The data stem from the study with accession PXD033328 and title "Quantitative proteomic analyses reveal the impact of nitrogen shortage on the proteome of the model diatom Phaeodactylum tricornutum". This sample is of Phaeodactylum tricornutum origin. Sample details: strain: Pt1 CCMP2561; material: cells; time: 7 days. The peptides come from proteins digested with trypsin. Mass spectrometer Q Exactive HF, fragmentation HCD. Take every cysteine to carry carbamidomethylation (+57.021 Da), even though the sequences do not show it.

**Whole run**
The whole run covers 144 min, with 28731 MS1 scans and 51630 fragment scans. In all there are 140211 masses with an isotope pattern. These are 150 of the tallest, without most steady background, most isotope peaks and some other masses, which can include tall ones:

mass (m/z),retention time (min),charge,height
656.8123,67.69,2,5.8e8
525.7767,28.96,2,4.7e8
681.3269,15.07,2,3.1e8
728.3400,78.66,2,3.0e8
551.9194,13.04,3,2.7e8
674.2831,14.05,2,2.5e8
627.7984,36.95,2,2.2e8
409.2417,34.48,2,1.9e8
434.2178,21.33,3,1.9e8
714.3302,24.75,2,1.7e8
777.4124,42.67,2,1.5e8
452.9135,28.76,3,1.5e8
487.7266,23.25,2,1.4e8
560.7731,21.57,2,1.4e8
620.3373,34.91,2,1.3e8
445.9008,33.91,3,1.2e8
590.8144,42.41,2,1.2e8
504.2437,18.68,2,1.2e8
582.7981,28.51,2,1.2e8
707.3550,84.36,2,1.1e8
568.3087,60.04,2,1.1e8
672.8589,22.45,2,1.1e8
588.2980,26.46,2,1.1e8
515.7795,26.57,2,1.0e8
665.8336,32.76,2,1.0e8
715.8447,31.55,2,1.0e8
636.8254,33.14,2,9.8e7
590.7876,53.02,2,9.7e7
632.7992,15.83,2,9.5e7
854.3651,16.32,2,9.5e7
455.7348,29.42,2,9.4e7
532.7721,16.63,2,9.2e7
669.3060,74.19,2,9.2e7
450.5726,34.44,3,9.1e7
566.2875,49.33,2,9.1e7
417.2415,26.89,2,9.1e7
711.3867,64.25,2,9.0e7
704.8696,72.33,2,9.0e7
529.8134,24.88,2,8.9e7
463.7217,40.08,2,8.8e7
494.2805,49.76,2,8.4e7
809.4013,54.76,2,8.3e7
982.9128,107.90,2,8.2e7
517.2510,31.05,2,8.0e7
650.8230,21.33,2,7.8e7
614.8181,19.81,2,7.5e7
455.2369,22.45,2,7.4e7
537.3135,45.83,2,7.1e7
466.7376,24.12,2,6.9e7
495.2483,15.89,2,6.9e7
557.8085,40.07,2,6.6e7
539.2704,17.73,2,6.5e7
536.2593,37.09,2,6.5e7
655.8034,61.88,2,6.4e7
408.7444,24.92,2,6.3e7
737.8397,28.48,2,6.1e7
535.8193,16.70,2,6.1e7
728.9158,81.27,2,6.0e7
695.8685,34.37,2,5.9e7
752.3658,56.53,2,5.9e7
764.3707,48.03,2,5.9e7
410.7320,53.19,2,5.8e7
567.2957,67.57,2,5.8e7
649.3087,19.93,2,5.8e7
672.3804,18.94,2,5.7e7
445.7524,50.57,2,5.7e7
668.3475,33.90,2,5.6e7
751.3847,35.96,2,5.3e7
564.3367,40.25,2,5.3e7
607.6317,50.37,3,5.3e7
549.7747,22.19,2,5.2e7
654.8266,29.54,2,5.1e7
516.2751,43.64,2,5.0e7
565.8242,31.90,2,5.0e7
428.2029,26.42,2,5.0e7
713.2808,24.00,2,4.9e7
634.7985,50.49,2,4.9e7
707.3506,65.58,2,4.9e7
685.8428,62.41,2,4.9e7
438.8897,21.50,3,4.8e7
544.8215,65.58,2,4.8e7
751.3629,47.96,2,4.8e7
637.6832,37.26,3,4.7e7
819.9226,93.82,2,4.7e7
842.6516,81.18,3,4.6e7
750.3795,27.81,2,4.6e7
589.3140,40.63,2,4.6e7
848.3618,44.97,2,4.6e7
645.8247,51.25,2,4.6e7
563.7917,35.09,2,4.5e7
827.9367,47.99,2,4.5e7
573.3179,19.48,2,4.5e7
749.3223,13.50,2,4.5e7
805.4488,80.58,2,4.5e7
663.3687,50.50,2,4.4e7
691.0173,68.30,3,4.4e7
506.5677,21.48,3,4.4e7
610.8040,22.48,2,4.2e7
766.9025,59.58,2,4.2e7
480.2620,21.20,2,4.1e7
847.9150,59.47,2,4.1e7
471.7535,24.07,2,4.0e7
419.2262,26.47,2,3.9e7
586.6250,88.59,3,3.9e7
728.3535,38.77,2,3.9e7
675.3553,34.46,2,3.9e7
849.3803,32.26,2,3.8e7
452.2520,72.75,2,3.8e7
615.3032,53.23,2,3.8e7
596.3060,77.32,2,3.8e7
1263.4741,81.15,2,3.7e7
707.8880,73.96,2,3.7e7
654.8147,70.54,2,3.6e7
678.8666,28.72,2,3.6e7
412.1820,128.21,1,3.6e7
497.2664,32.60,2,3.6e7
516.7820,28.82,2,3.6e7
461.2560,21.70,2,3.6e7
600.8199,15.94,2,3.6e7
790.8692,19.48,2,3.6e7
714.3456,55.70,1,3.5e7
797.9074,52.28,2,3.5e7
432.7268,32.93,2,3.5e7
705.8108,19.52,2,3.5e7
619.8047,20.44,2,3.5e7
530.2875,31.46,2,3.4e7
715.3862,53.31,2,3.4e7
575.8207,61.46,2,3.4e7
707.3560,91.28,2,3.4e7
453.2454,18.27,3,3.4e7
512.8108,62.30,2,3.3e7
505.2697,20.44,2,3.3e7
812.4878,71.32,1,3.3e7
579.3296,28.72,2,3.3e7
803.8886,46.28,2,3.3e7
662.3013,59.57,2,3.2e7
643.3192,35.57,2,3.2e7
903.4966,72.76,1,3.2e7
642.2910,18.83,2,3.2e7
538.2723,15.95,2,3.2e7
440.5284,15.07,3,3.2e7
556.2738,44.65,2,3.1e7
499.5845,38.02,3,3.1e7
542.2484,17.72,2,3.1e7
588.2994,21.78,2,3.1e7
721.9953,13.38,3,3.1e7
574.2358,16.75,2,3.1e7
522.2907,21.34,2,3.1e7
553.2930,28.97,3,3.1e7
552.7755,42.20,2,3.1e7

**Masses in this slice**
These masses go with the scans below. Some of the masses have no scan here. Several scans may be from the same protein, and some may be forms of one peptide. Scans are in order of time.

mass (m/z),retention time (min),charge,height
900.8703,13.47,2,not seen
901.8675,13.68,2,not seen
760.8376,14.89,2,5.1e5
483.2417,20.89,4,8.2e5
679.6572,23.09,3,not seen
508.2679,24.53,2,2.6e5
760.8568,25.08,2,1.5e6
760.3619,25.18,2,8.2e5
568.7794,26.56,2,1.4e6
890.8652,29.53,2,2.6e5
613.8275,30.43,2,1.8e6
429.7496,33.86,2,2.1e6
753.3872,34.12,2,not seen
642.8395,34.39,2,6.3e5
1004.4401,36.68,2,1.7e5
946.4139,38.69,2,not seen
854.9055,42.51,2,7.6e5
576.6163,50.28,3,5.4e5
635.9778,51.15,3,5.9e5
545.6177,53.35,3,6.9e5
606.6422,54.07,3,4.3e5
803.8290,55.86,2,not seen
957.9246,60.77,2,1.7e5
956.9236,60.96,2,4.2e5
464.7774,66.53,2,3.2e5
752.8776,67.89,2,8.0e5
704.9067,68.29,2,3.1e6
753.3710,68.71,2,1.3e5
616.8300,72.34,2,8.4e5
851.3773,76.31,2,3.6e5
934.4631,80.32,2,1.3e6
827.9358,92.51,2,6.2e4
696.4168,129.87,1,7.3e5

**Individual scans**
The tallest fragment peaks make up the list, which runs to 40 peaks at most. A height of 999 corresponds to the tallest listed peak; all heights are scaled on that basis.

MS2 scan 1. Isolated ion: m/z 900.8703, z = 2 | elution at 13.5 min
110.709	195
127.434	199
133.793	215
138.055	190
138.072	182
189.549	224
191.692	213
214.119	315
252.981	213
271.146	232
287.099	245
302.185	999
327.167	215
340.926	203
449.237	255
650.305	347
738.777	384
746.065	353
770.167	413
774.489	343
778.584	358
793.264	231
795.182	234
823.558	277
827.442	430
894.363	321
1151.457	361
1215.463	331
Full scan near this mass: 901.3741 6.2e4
Sequence: VNGDTVEECM(+15.99)SNSGGTK (confidence 90%)
Assignments: y5 at 449.237, y7 at 650.305, y11 at 1215.463, b2 at 214.119, b10 at 1151.457

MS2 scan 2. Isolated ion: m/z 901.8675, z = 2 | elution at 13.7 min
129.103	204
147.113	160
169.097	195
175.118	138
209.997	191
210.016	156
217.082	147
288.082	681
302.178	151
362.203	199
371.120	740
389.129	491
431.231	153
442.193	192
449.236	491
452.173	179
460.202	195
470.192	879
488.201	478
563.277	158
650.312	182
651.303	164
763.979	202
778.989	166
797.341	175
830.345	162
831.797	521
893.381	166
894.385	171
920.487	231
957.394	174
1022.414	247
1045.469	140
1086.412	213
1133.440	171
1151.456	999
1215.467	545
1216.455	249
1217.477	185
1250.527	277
Sequence: VN(+0.98)GDTVEECM(+15.99)SNSGGTK selected as M+1 (confidence 90%)
Assignments: y1 at 147.113, y4 at 362.203, y5 at 449.236, y6 at 563.277, y7 at 650.312, y8 at 797.341, y9 at 957.394, y10 at 1086.412, y11 at 1215.467, b5 at 488.201, y1-H2O at 129.103, y5-H2O at 431.231, y9-CH4SO at 893.381, y12-CH4SO at 1250.527, b5-H2O at 470.192, a5 at 460.202, int(N(+0.98)GD) at 288.082, int(N(+0.98)GDT) at 389.129, y9-CH4SO M+1 at 894.385

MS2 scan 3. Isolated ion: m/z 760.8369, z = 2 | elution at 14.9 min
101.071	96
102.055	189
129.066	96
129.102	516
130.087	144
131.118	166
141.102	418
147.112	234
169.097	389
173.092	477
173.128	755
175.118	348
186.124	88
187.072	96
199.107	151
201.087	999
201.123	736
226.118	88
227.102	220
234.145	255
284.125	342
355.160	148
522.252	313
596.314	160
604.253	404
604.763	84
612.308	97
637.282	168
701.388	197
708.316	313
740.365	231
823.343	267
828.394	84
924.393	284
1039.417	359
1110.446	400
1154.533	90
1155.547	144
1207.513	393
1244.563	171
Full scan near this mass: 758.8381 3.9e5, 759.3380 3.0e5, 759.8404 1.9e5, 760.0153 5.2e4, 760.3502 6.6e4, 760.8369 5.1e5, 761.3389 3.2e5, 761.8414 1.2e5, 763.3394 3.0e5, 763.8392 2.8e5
Sequence: AEIPADTDADSNSSK (confidence 99%)
Assignments: y1 at 147.112, y2 at 234.145, y5 at 522.252, y6 at 637.282, y7 at 708.316, y8 at 823.343, y9 at 924.393, y10 at 1039.417, y11 at 1110.446, y12 at 1207.513, y12++ at 604.253, b2 at 201.087, y1-H2O at 129.102, y1-NH3 at 130.087, a2 at 173.092, int(PA-CO) at 141.102, int(PA) at 169.097, int(AD) at 187.072, int(PAD) at 284.125, immonium E at 102.055

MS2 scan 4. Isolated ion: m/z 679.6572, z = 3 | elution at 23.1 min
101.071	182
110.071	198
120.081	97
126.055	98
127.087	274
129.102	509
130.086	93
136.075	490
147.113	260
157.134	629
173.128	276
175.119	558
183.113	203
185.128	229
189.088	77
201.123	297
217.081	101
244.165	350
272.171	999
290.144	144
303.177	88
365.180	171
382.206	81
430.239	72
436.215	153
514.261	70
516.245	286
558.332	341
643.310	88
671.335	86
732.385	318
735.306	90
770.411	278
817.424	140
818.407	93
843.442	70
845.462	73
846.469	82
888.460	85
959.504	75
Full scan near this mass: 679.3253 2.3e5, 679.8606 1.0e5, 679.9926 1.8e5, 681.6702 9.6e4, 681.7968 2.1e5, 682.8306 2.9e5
Sequence: ALSEYSTGEDVNPDKGPTR selected as M+1 (confidence 75%); else something else (confidence 25%)
Assignments: y1 at 175.119, y4 at 430.239, y5 at 558.332, y7 at 770.411, b2 at 185.128, a2 at 157.134, a3 at 244.165, immonium Y at 136.075

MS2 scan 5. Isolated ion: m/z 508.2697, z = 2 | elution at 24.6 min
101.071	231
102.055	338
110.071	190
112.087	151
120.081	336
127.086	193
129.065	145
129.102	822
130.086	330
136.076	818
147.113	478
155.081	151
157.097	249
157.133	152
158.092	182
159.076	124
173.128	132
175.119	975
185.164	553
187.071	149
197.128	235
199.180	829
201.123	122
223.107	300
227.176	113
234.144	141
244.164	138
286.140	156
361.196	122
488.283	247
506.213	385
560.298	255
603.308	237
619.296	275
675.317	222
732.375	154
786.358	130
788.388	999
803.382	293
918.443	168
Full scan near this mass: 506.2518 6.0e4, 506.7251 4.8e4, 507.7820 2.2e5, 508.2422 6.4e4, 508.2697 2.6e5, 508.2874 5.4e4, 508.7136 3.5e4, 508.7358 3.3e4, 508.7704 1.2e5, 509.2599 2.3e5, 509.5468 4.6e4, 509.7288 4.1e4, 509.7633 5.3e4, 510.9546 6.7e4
Sequence: LVQDAQWR (confidence 90%)
Assignments: y1 at 175.119, y2 at 361.196, y4 at 560.298, y5 at 675.317, y6 at 803.382, y1-NH3 at 158.092, y6-NH3 at 786.358, a2 at 185.164, immonium Q at 101.071, immonium R-NH3 at 112.087

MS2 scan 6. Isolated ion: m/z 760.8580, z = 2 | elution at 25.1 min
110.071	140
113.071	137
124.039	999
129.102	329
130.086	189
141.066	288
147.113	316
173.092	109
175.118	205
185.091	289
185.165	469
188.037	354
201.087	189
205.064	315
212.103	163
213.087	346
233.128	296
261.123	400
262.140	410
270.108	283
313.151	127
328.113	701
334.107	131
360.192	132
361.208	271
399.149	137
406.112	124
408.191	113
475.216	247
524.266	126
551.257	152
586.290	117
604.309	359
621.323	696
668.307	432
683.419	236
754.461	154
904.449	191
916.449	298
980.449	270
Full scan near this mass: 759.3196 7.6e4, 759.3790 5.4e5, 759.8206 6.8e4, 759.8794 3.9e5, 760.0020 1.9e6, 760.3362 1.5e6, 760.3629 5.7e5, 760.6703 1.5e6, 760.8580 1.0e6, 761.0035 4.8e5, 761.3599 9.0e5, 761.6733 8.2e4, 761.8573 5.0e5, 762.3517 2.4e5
Sequence: LVPDDPNTPYNM(+15.99)K selected as M+1 (confidence 75%); else something else (confidence 25%)
Assignments: y1 at 147.113, y3 at 408.191, y5 at 668.307, y8 at 980.449, y1-H2O at 129.102, y1-NH3 at 130.086, y5-CH4SO at 604.309, y8-CH4SO at 916.449, a2 at 185.165

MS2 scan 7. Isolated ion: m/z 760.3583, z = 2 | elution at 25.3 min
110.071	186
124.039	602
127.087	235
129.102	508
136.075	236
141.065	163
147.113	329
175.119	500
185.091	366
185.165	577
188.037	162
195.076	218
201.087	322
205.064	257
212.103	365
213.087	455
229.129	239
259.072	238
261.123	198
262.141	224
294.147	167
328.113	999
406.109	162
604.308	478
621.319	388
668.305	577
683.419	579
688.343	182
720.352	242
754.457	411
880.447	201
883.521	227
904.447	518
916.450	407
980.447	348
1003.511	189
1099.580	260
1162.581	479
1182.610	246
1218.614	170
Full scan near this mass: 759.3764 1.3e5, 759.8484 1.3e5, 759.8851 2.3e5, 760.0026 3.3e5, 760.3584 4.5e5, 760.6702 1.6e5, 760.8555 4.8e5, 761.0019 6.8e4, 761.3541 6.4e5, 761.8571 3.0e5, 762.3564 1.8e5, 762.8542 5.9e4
Sequence: LVPDDPNTPYNM(+15.99)K (confidence 90%)
Assignments: y1 at 147.113, y2 at 294.147, y5 at 668.305, y8 at 980.447, y1-H2O at 129.102, y5-CH4SO at 604.308, y8-CH4SO at 916.450, a2 at 185.165, immonium Y at 136.075

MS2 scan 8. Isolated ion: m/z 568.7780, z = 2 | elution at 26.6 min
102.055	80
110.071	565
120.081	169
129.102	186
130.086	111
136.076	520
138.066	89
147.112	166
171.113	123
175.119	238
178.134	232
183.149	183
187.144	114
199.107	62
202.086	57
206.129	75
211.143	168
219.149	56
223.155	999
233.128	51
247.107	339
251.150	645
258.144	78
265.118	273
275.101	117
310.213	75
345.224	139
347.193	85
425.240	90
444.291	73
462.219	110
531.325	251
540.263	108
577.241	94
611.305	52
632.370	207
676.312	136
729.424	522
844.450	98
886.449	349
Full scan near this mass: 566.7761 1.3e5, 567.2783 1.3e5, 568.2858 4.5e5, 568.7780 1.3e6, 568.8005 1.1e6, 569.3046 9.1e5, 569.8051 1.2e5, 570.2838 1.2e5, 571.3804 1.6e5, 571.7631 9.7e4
Sequence: EYDPTSVAVR (confidence 90%)
Assignments: y1 at 175.119, y3 at 345.224, y4 at 444.291, y5 at 531.325, y6 at 632.370, y7 at 729.424, y8 at 844.450, b2-H2O at 275.101, a1 at 102.055, a2 at 265.118, int(SVA) at 258.144, immonium Y at 136.076
Another precursor seems to contribute: HLPIVDDAEK [z=2] - y1 at 147.112, b2 at 251.150, y3 at 347.193, y4 at 462.219, y5 at 577.241, y6 at 676.312, y8 at 886.449

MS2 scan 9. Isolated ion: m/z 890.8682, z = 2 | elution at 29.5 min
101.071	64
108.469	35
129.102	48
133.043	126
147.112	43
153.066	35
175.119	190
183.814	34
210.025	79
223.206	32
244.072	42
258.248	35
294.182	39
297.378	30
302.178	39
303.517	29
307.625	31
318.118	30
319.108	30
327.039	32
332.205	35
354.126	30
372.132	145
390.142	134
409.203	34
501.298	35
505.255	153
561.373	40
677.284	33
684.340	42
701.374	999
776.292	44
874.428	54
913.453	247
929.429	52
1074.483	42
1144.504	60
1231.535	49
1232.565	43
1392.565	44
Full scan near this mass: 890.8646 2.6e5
Sequence: CTQCSACPDPVGCIR (confidence 99%)
Assignments: y1 at 175.119, y4 at 505.255, y6 at 701.374, y8 at 913.453, y10 at 1144.504, y11 at 1231.535, b3 at 390.142, y6-NH3 at 684.340, b2-H2O at 244.072, b3-H2O at 372.132, a1 at 133.043, int(CSA) at 319.108, immonium Q at 101.071

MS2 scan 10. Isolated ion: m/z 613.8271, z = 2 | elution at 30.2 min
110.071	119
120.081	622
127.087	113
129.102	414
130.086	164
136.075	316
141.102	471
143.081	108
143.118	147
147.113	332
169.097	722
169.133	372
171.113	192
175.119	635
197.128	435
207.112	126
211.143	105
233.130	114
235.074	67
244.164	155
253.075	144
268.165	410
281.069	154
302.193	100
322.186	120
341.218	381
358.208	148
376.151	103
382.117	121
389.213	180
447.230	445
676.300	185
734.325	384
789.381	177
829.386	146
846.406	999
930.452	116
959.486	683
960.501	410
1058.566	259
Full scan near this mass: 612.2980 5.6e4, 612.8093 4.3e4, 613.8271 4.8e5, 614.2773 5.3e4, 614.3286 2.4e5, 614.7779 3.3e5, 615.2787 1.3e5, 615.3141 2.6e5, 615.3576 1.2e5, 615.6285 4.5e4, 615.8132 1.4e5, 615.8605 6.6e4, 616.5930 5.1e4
Sequence: APVIGLNDSGGAR (confidence 99%)
Assignments: y1 at 175.119, y5 at 447.230, y7 at 676.300, y8 at 789.381, y9 at 846.406, y10 at 959.486, y11 at 1058.566, b2 at 169.097, b3 at 268.165, y9-NH3 at 829.386, a2 at 141.102, int(IG-CO) at 143.118, int(PV-CO) at 169.133, int(IG) at 171.113, int(PV) at 197.128

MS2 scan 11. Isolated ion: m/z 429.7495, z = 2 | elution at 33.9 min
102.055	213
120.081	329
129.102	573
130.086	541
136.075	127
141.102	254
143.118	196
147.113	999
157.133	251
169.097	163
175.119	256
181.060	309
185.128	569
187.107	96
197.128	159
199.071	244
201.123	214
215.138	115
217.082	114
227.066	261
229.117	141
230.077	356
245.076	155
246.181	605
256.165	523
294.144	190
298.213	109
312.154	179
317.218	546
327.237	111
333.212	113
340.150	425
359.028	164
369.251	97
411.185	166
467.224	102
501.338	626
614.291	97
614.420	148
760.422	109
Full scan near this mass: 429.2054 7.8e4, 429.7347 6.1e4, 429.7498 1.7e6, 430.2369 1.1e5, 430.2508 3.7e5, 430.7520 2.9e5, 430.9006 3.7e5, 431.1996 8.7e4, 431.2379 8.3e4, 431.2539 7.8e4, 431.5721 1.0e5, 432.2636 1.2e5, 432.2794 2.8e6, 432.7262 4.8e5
Sequence: EDLALAVK (confidence 99%)
Assignments: y1 at 147.113, y2 at 246.181, y3 at 317.218, y5 at 501.338, y6 at 614.420, b2 at 245.076, y1-H2O at 129.102, y1-NH3 at 130.086, b2-H2O at 227.066, b3-H2O at 340.150, b4-H2O at 411.185, a1 at 102.055, a2 at 217.082, int(LA-CO) at 157.133, int(LA) at 185.128, int(DL-CO) at 201.123, int(DL) at 229.117, int(ALA) at 256.165, int(LAL) at 298.213, int(LALA) at 369.251

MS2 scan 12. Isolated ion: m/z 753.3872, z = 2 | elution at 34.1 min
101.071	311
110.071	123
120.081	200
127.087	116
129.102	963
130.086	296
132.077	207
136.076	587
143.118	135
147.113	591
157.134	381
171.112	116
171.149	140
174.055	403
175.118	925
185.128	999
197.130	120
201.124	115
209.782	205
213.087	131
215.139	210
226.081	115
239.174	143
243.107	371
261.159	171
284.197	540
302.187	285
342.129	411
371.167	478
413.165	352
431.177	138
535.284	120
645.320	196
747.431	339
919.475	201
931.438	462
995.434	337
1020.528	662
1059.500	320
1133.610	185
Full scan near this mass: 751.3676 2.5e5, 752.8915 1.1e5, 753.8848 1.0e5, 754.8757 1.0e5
Sequence: NQQITGDLVTTTGR selected as M+2 (confidence 90%)
Assignments: y1 at 175.118, y5 at 535.284, y7 at 747.431, y9 at 919.475, y10 at 1020.528, y11 at 1133.610, b2 at 243.107, b3 at 371.167, b2-NH3 at 226.081, immonium Q at 101.071

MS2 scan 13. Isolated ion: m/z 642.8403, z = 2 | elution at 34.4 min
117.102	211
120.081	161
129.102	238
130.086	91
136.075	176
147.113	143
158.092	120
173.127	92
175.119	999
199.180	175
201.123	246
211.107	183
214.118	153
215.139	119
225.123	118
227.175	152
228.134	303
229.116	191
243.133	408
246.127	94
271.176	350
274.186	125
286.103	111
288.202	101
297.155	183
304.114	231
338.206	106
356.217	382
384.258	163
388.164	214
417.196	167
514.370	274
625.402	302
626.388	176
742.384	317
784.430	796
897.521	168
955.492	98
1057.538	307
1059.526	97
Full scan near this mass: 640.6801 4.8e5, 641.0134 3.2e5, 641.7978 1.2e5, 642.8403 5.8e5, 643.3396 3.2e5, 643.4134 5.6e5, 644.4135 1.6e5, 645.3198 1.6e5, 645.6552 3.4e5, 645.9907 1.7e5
Sequence: VQCLPANVEVR (confidence 99%)
Assignments: y1 at 175.119, y2 at 274.186, y7 at 784.430, y8 at 897.521, y9 at 1057.538, b2 at 228.134, b3 at 388.164, y1-NH3 at 158.092, b2-NH3 at 211.107

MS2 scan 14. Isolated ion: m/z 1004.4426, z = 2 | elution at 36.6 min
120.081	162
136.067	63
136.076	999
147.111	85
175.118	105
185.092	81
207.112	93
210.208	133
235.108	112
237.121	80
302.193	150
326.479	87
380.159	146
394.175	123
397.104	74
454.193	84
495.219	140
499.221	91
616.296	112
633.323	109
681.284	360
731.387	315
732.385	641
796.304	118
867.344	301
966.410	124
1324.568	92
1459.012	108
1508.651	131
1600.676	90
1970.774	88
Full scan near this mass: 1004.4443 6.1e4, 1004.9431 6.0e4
Sequence: FSYTPSGETAVADGETCSK selected as M+1 (confidence 99%)
Assignments: y1 at 147.111, y3 at 394.175, y4 at 495.219, y6 at 681.284, y7 at 796.304, y8 at 867.344, y9 at 966.410, y13 at 1324.568, y15 at 1508.651, b2 at 235.108, b4 at 499.221, b3-H2O at 380.159, a2 at 207.112, int(PS) at 185.092, immonium F at 120.081, immonium Y at 136.076

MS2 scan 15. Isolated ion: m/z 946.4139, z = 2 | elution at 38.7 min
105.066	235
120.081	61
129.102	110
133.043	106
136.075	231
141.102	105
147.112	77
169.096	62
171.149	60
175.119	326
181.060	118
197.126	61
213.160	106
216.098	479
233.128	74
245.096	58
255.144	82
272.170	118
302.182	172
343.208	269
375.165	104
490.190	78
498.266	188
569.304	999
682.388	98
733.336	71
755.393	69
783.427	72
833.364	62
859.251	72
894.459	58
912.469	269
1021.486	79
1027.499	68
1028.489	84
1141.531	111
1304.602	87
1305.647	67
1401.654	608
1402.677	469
Sequence: SQCDPYNDETLPEAPR (confidence 99%)
Assignments: y1 at 175.119, y2 at 272.170, y3 at 343.208, y5 at 569.304, y6 at 682.388, y7 at 783.427, y8 at 912.469, y9 at 1027.499, y10 at 1141.531, y11 at 1304.602, y12 at 1401.654, b2 at 216.098, y2-NH3 at 255.144, y8-H2O at 894.459, int(AP-CO) at 141.102, int(AP) at 169.096, int(PYN) at 375.165, int(DPYN) at 490.190, immonium C(cam) at 133.043, immonium Y at 136.075

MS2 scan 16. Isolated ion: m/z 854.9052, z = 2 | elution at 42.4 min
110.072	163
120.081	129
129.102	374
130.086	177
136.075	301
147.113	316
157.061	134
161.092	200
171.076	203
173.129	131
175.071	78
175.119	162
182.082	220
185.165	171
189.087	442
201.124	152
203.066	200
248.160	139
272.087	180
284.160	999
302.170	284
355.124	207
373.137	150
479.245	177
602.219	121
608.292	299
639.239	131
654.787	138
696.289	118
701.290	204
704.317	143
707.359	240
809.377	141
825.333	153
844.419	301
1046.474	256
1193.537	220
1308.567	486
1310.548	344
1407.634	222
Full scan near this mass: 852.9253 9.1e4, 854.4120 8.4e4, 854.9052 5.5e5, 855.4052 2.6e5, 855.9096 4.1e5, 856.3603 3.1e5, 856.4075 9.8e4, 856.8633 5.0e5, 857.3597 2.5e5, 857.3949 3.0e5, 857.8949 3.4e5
Sequence: TSIVDFSDHVEGSSTK (confidence 99%)
Assignments: y1 at 147.113, y2 at 248.160, y5 at 479.245, y6 at 608.292, y7 at 707.359, y8 at 844.419, y10 at 1046.474, y11 at 1193.537, y12 at 1308.567, y12++ at 654.787, y13 at 1407.634, y13++ at 704.317, b2 at 189.087, b3 at 302.170, y1-H2O at 129.102, y1-NH3 at 130.086, b2-H2O at 171.076, b3-H2O at 284.160, a2 at 161.092, int(SS-H2O) at 157.061, int(SI-CO) at 173.129, int(SS) at 175.071, int(SI) at 201.124, int(SD) at 203.066, immonium H at 110.072, immonium F at 120.081

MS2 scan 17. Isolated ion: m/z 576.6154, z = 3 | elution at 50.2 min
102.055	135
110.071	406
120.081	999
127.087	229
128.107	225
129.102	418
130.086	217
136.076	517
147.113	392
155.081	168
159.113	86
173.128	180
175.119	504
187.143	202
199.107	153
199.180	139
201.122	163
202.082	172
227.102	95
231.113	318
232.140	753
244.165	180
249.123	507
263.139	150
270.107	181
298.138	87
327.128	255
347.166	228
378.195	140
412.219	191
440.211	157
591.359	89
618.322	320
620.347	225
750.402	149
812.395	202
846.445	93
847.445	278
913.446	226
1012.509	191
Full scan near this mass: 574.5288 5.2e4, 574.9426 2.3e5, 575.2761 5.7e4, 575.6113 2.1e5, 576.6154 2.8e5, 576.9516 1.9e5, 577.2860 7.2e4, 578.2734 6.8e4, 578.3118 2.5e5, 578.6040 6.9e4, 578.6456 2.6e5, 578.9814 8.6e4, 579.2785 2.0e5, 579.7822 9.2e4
Sequence: EFPGDGIVTGHGTIN(+0.98)GR (confidence 99%)
Assignments: y1 at 175.119, y2 at 232.140, y3 at 347.166, y6 at 618.322, y7++ at 378.195, y8 at 812.395, y9 at 913.446, y10 at 1012.509, a1 at 102.055, a2 at 249.123, int(PG-CO) at 127.087, int(PG) at 155.081, int(VT-CO) at 173.128, int(VT) at 201.122, int(PGD) at 270.107, int(PGDG) at 327.128, int(PGDGI) at 440.211, immonium H at 110.071, immonium F at 120.081

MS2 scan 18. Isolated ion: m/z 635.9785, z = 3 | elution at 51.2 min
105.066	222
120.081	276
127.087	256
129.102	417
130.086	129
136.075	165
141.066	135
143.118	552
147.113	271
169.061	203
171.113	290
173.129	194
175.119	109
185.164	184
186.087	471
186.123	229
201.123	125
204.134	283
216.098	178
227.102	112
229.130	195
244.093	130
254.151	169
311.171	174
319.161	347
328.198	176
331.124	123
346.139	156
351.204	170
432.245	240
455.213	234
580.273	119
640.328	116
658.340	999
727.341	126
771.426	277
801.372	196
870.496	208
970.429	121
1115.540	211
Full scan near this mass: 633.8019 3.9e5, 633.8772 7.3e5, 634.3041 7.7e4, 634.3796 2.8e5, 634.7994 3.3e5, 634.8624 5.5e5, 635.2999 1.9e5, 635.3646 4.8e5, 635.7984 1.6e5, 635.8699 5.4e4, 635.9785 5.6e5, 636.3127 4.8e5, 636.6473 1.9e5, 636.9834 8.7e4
Sequence: SQDFTVLGGSLSETHAEK (confidence 85%); else something else (confidence 15%)
Assignments: y1 at 147.113, y7 at 801.372, y11 at 1115.540, b2 at 216.098, b3 at 331.124, y1-H2O at 129.102, y1-NH3 at 130.086, immonium F at 120.081

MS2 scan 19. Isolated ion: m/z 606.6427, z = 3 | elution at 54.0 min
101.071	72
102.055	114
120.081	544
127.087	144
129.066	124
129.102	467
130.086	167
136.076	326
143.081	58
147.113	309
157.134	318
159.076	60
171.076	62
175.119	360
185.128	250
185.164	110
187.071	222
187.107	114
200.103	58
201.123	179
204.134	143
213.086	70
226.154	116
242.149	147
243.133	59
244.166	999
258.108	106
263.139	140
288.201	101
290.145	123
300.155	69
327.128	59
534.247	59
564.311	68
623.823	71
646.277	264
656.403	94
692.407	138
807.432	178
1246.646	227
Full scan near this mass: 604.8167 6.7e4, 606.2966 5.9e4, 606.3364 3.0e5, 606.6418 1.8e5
Sequence: IAAGEEPDNIDKEFLR selected as M+1 (confidence 90%)
Assignments: y1 at 175.119, y2 at 288.201, y4 at 564.311, y5 at 692.407, y6 at 807.432, y10 at 1246.646, y10++ at 623.823, b2 at 185.128, a2 at 157.134, int(AAG) at 200.103, int(AGE) at 258.108, int(PDN) at 327.128, immonium E at 102.055, immonium F at 120.081

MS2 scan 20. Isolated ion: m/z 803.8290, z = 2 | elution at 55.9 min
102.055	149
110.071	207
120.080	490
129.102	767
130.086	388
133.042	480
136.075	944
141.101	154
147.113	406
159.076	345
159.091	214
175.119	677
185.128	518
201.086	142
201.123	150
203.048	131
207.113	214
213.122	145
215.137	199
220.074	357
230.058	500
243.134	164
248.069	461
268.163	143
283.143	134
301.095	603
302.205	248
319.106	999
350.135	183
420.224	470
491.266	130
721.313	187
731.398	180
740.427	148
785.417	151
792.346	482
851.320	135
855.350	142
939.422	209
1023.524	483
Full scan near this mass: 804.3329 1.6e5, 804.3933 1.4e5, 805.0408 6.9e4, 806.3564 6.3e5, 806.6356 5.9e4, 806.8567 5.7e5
Sequence: CSAADYFADDACIK (confidence 99%)
Assignments: y1 at 147.113, y3 at 420.224, y4 at 491.266, y6 at 721.313, y7 at 792.346, y8 at 939.422, b2 at 248.069, b3 at 319.106, y1-H2O at 129.102, y1-NH3 at 130.086, b2-H2O at 230.058, b3-H2O at 301.095, a1 at 133.042, a2 at 220.074, int(SA) at 159.076, int(ADY) at 350.135, immonium F at 120.080, immonium Y at 136.075

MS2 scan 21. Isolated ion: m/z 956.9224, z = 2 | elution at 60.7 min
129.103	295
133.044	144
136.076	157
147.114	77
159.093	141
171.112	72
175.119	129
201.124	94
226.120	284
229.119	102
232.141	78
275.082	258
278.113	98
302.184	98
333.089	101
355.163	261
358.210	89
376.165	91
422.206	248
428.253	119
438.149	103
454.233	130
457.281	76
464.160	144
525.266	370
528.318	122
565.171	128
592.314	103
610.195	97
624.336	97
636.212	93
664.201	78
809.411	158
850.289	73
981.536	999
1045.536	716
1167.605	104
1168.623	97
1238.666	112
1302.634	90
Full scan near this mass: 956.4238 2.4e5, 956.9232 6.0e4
Sequence: GDCNYAWPGAEVAVM(+15.99)GAK selected as M+1 (confidence 90%)
Assignments: y1 at 147.114, y4 at 422.206, y6 at 592.314, y11 at 1045.536, y13 at 1302.634, b3 at 333.089, b5 at 610.195, y1-H2O at 129.103, y2-NH3 at 201.124, y4-CH4SO at 358.210, y5-CH4SO at 457.281, y6-CH4SO at 528.318, y11-CH4SO at 981.536, b6-NH3 at 664.201, b7-NH3 at 850.289, int(PGA) at 226.120, int(PGAE) at 355.163, int(CNY) at 438.149, int(PGAEV) at 454.233, int(PGAEVA) at 525.266, immonium C(cam) at 133.044, immonium Y at 136.076, immonium W at 159.093

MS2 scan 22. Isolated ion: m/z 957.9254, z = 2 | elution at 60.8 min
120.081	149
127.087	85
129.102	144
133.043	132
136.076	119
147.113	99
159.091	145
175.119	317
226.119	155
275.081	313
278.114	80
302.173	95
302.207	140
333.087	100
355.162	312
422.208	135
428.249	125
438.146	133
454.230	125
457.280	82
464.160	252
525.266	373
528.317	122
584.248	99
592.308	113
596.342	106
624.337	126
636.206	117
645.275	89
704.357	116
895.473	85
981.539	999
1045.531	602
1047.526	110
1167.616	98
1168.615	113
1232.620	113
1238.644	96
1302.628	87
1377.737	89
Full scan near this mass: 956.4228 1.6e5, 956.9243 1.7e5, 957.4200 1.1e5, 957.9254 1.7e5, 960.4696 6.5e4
Sequence: GDCNYAWPGAEVAVM(+15.99)GAK selected as M+3 (confidence 80%); else something else (confidence 20%)
Assignments: y1 at 147.113, y4 at 422.208, y6 at 592.308, y11 at 1045.531, y13 at 1302.628, b3 at 333.087, y1-H2O at 129.102, y5-CH4SO at 457.280, y6-CH4SO at 528.317, y11-CH4SO at 981.539, y12-CH4SO at 1167.616, y13-CH4SO at 1238.644, int(PGA) at 226.119, int(PGAE) at 355.162, int(CNY) at 438.146, int(PGAEV) at 454.230, int(PGAEVA) at 525.266, immonium C(cam) at 133.043, immonium Y at 136.076, immonium W at 159.091, y12-CH4SO M+1 at 1168.615

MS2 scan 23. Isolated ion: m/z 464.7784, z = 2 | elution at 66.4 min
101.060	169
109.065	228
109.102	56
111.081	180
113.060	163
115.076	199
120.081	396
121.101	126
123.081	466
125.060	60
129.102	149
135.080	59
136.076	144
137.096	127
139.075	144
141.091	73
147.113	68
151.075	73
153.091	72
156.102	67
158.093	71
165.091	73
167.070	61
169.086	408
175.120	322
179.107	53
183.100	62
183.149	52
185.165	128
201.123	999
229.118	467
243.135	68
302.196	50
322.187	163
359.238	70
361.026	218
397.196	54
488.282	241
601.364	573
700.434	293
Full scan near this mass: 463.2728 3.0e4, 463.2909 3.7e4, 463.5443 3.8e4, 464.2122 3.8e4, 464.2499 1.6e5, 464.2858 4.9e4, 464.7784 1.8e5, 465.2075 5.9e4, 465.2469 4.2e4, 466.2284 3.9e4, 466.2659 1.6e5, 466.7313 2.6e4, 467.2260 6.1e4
Sequence: DLVLELAR (confidence 99%)
Assignments: y1 at 175.120, y3 at 359.238, y4 at 488.282, y5 at 601.364, y6 at 700.434, b2 at 229.118, y1-NH3 at 158.093, a2 at 201.123, int(LE) at 243.135

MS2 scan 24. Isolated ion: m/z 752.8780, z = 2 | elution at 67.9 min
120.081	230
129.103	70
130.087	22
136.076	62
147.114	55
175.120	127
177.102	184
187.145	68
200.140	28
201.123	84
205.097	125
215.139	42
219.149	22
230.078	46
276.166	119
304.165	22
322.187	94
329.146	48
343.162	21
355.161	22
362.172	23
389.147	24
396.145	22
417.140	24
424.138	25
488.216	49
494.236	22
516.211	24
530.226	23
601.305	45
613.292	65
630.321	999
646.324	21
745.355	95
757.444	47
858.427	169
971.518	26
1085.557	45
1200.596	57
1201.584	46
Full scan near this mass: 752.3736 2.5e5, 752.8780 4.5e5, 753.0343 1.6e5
Sequence: GFVDNIIDPQETR selected as M+1 (confidence 99%)
Assignments: y1 at 175.120, y2 at 276.166, y5 at 630.321, y6 at 745.355, y7 at 858.427, y8 at 971.518, y9 at 1085.557, y10 at 1200.596, b2 at 205.097, b3 at 304.165, b6 at 646.324, y5-NH3 at 613.292, b5-NH3 at 516.211, a2 at 177.102, int(DN) at 230.078, int(VDN) at 329.146, int(DNI) at 343.162, int(PQE) at 355.161, int(FVD) at 362.172, immonium F at 120.081

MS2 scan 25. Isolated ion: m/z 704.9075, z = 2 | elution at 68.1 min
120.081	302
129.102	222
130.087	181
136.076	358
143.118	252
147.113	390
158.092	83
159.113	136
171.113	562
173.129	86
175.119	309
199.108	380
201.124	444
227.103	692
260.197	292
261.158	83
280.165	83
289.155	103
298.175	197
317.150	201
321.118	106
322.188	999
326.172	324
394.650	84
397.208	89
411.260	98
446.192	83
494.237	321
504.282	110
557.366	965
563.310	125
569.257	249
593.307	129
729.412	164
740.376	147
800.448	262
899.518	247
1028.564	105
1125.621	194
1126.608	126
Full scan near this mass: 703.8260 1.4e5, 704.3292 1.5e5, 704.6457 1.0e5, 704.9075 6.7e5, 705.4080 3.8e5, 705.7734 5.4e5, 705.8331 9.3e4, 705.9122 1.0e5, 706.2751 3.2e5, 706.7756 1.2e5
Sequence: VALPEVAGDPSIIK (confidence 99%)
Assignments: y1 at 147.113, y2 at 260.197, y5 at 557.366, y7 at 729.412, y8 at 800.448, y9 at 899.518, y10 at 1028.564, y11 at 1125.621, y11++ at 563.310, b2 at 171.113, y1-H2O at 129.102, y1-NH3 at 130.087, a2 at 143.118, int(PSI-H2O) at 280.165, int(PSI) at 298.175, int(PEV) at 326.172, int(PEVA) at 397.208, int(PSII) at 411.260, int(PEVAGD) at 569.257

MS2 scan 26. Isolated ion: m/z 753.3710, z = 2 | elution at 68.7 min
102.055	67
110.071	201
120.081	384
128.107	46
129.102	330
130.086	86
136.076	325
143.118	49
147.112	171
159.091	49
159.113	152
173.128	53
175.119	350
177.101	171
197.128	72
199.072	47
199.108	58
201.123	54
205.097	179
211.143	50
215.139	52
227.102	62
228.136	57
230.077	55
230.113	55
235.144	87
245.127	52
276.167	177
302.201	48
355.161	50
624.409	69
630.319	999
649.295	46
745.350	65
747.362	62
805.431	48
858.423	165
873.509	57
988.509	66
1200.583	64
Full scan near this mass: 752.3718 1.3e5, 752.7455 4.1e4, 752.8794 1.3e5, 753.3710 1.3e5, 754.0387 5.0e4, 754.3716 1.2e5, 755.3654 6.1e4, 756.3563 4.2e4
Sequence: GFVDNIIDPQETR selected as M+2 (confidence 65%); else GFVDN(+0.98)IIDPQETR selected as M+1 (confidence 25%)
Assignments (top candidate): y1 at 175.119, y2 at 276.167, y5 at 630.319, y6 at 745.350, y7 at 858.423, y10 at 1200.583, b2 at 205.097, a2 at 177.101, int(NI) at 228.136, int(DN) at 230.077, int(PQE) at 355.161, immonium E at 102.055, immonium F at 120.081

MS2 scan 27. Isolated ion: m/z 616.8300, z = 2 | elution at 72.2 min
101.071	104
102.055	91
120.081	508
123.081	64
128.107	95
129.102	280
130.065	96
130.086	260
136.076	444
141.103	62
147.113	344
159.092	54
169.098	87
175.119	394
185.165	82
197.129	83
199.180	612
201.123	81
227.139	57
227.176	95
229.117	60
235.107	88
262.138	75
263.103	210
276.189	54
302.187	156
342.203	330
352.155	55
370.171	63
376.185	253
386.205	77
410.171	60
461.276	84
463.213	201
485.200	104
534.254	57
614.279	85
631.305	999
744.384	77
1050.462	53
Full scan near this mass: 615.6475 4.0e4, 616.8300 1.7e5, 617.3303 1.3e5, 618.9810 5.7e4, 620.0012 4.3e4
Sequence: LLDFLPASNDK (confidence 99%)
Assignments: y1 at 147.113, y2 at 262.138, y3 at 376.185, y4 at 463.213, y5 at 534.254, y6 at 631.305, y7 at 744.384, b2 at 227.176, b3 at 342.203, y1-H2O at 129.102, y1-NH3 at 130.086, y6-NH3 at 614.279, a2 at 199.180, int(PA-CO) at 141.103, int(PA) at 169.098, int(LD-CO) at 201.123, int(LD) at 229.117, int(DF-CO) at 235.107, int(DF) at 263.103, int(PASN) at 370.171, int(PASND) at 485.200, immonium F at 120.081

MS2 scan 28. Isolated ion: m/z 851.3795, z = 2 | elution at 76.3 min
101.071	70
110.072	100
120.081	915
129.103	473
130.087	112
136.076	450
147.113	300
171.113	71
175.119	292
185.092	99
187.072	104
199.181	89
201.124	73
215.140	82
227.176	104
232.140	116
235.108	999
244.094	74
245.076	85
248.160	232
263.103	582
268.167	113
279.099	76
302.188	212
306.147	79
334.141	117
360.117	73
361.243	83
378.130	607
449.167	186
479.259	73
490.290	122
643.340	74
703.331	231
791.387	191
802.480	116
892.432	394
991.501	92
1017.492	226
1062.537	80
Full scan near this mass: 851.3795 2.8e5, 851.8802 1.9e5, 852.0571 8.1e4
Sequence: DFDFDAVTGEDEITK (confidence 99%)
Assignments: y1 at 147.113, y2 at 248.160, y3 at 361.243, y4 at 490.290, y7 at 791.387, y8 at 892.432, y9 at 991.501, y10 at 1062.537, b2 at 263.103, b3 at 378.130, y1-H2O at 129.103, y1-NH3 at 130.087, b3-H2O at 360.117, a2 at 235.108, int(AV) at 171.113, int(DA) at 187.072, int(VT) at 201.124, int(IT) at 215.140, int(ED) at 245.076, int(FDA) at 334.141, int(DFDA) at 449.167, immonium F at 120.081

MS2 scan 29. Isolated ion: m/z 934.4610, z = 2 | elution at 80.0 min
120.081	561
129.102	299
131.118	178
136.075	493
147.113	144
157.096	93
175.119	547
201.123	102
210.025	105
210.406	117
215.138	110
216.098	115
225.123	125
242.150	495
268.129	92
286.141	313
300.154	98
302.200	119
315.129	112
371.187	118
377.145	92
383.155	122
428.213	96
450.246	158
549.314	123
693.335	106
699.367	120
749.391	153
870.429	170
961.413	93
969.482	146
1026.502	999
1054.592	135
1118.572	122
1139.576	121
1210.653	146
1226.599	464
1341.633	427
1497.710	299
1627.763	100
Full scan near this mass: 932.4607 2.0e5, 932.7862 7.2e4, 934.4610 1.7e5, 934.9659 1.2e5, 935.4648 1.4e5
Sequence: IQEGVDSLGGYAEVFQR (confidence 99%)
Assignments: y1 at 175.119, y3 at 450.246, y4 at 549.314, y6 at 749.391, y8 at 969.482, y9 at 1026.502, y10 at 1139.576, y11 at 1226.599, y12 at 1341.633, y14 at 1497.710, b2 at 242.150, b3 at 371.187, b4 at 428.213, b2-NH3 at 225.123, int(GV-CO) at 129.102, int(GV) at 157.096, int(SL) at 201.123, int(EGV-H2O) at 268.129, int(EGV) at 286.141, int(AEV) at 300.154, int(QEG) at 315.129, immonium F at 120.081, immonium Y at 136.075

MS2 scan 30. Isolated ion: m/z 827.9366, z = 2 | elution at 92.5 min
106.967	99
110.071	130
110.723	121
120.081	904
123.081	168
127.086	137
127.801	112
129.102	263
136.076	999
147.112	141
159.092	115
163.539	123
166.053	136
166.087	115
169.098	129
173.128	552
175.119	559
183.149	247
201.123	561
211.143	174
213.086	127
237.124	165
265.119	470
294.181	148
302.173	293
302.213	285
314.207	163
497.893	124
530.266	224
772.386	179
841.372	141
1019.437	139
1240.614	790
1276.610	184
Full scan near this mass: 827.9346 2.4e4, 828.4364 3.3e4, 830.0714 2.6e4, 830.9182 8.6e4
Sequence: SLLTPLEELEGPSNR (confidence 90%)
Assignments: y1 at 175.119, y5 at 530.266, y7 at 772.386, y11 at 1240.614, b2 at 201.123, b3 at 314.207, a2 at 173.128

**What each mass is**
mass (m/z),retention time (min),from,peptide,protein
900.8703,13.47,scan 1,VNGDTVEECM(+15.99)SNSGGTK,PA domain-containing protein (B7G5X7)
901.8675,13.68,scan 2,VN(+0.98)GDTVEECM(+15.99)SNSGGTK selected as M+1,PA domain-containing protein (B7G5X7)
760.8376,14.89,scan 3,AEIPADTDADSNSSK,PA domain-containing protein (B7G5X7)
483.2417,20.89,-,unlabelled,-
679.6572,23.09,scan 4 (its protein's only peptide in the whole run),ALSEYSTGEDVNPDKGPTR selected as M+1 (uncertain),"D-glucono-1,5-lactone lactonohydrolase (B7GAS1), if the peptide is right (rests on one peptide)"
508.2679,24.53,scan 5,LVQDAQWR,phosphoribosylaminoimidazolesuccinocarboxamide synthase (B7FS23)
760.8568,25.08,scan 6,LVPDDPNTPYNM(+15.99)K selected as M+1 (uncertain),"Propionyl-CoA carboxylase beta chain, mitochondrial (B7FZ17), if the peptide is right"
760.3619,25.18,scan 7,LVPDDPNTPYNM(+15.99)K,"Propionyl-CoA carboxylase beta chain, mitochondrial (B7FZ17)"
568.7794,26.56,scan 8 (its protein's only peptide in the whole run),EYDPTSVAVR,H/ACA ribonucleoprotein complex subunit 2 (A0A8J9X1T8) (rests on one peptide)
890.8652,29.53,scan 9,CTQCSACPDPVGCIR,PA domain-containing protein (B7G5X7)
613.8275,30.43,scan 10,APVIGLNDSGGAR,"Propionyl-CoA carboxylase beta chain, mitochondrial (B7FZ17)"
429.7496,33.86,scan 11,EDLALAVK,Band 7 domain-containing protein (B7FXB1)
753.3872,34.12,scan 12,NQQITGDLVTTTGR selected as M+2,phosphoribosylaminoimidazolesuccinocarboxamide synthase (B7FS23)
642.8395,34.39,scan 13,VQCLPANVEVR,Uncharacterized protein (A0A8J9S1K2)
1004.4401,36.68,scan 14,FSYTPSGETAVADGETCSK selected as M+1,Uncharacterized protein (A0A8J9S1K2)
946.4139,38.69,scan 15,SQCDPYNDETLPEAPR,phosphoribosylaminoimidazolesuccinocarboxamide synthase (B7FS23)
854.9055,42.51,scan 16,TSIVDFSDHVEGSSTK,Band 7 domain-containing protein (B7FXB1)
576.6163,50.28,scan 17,EFPGDGIVTGHGTIN(+0.98)GR,"Propionyl-CoA carboxylase beta chain, mitochondrial (B7FZ17)"
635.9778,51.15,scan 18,SQDFTVLGGSLSETHAEK,"Propionyl-CoA carboxylase beta chain, mitochondrial (B7FZ17)"
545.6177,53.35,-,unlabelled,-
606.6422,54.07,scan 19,IAAGEEPDNIDKEFLR selected as M+1,phosphoribosylaminoimidazolesuccinocarboxamide synthase (B7FS23)
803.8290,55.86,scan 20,CSAADYFADDACIK,PA domain-containing protein (B7G5X7)
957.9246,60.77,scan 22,GDCNYAWPGAEVAVM(+15.99)GAK selected as M+3 (uncertain),"Propionyl-CoA carboxylase beta chain, mitochondrial (B7FZ17), if the peptide is right"
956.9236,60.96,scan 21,GDCNYAWPGAEVAVM(+15.99)GAK selected as M+1,"Propionyl-CoA carboxylase beta chain, mitochondrial (B7FZ17)"
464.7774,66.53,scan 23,DLVLELAR,phosphoribosylaminoimidazolesuccinocarboxamide synthase (B7FS23)
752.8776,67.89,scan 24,GFVDNIIDPQETR selected as M+1,"Propionyl-CoA carboxylase beta chain, mitochondrial (B7FZ17)"
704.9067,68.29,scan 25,VALPEVAGDPSIIK,"Propionyl-CoA carboxylase beta chain, mitochondrial (B7FZ17)"
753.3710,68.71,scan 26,GFVDNIIDPQETR selected as M+2 (uncertain),"Propionyl-CoA carboxylase beta chain, mitochondrial (B7FZ17)"
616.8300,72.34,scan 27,LLDFLPASNDK,"Propionyl-CoA carboxylase beta chain, mitochondrial (B7FZ17)"
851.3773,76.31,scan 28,DFDFDAVTGEDEITK,phosphoribosylaminoimidazolesuccinocarboxamide synthase (B7FS23)
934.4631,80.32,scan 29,IQEGVDSLGGYAEVFQR,"Propionyl-CoA carboxylase beta chain, mitochondrial (B7FZ17)"
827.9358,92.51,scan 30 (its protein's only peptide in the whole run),SLLTPLEELEGPSNR,Uncharacterized protein (B7FU60) (rests on one peptide)
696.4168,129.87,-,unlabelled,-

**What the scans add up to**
- Scans 1, 2, 3, 9 and 20: 4 peptides of PA domain-containing protein (PHATRDRAFT_48084, B7G5X7). These scans cover residues 22-36, 329-342, 350-366 and 425-439 of its 538 residues.
- Scans 5, 12, 15, 19, 23 and 28: 6 peptides of phosphoribosylaminoimidazolesuccinocarboxamide synthase (PHATRDRAFT_56630, B7FS23). These scans cover residues 229-236, 253-266, 485-500, 505-528 and 541-555 of its 562 residues.
- Scans 7, 10, 17, 18, 21, 24, 25, 26, 27 and 29: 9 peptides of Propionyl-CoA carboxylase beta chain, mitochondrial (PHATRDRAFT_45886, B7FZ17). These scans cover residues 63-76, 143-159, 165-182, 195-224, 316-326, 348-360, 492-509 and 542-554 of its 581 residues. Scans 6 and 22 may belong here too.
- Scans 11 and 16: 2 peptides of Band 7 domain-containing protein (PHATRDRAFT_19805, B7FXB1). These scans cover residues 119-126 and 213-228 of its 279 residues.
- Scans 13 and 14: 2 peptides of Uncharacterized protein (PTTT1_LOCUS9082, A0A8J9S1K2). These scans cover residues 385-395 and 423-441 of its 460 residues.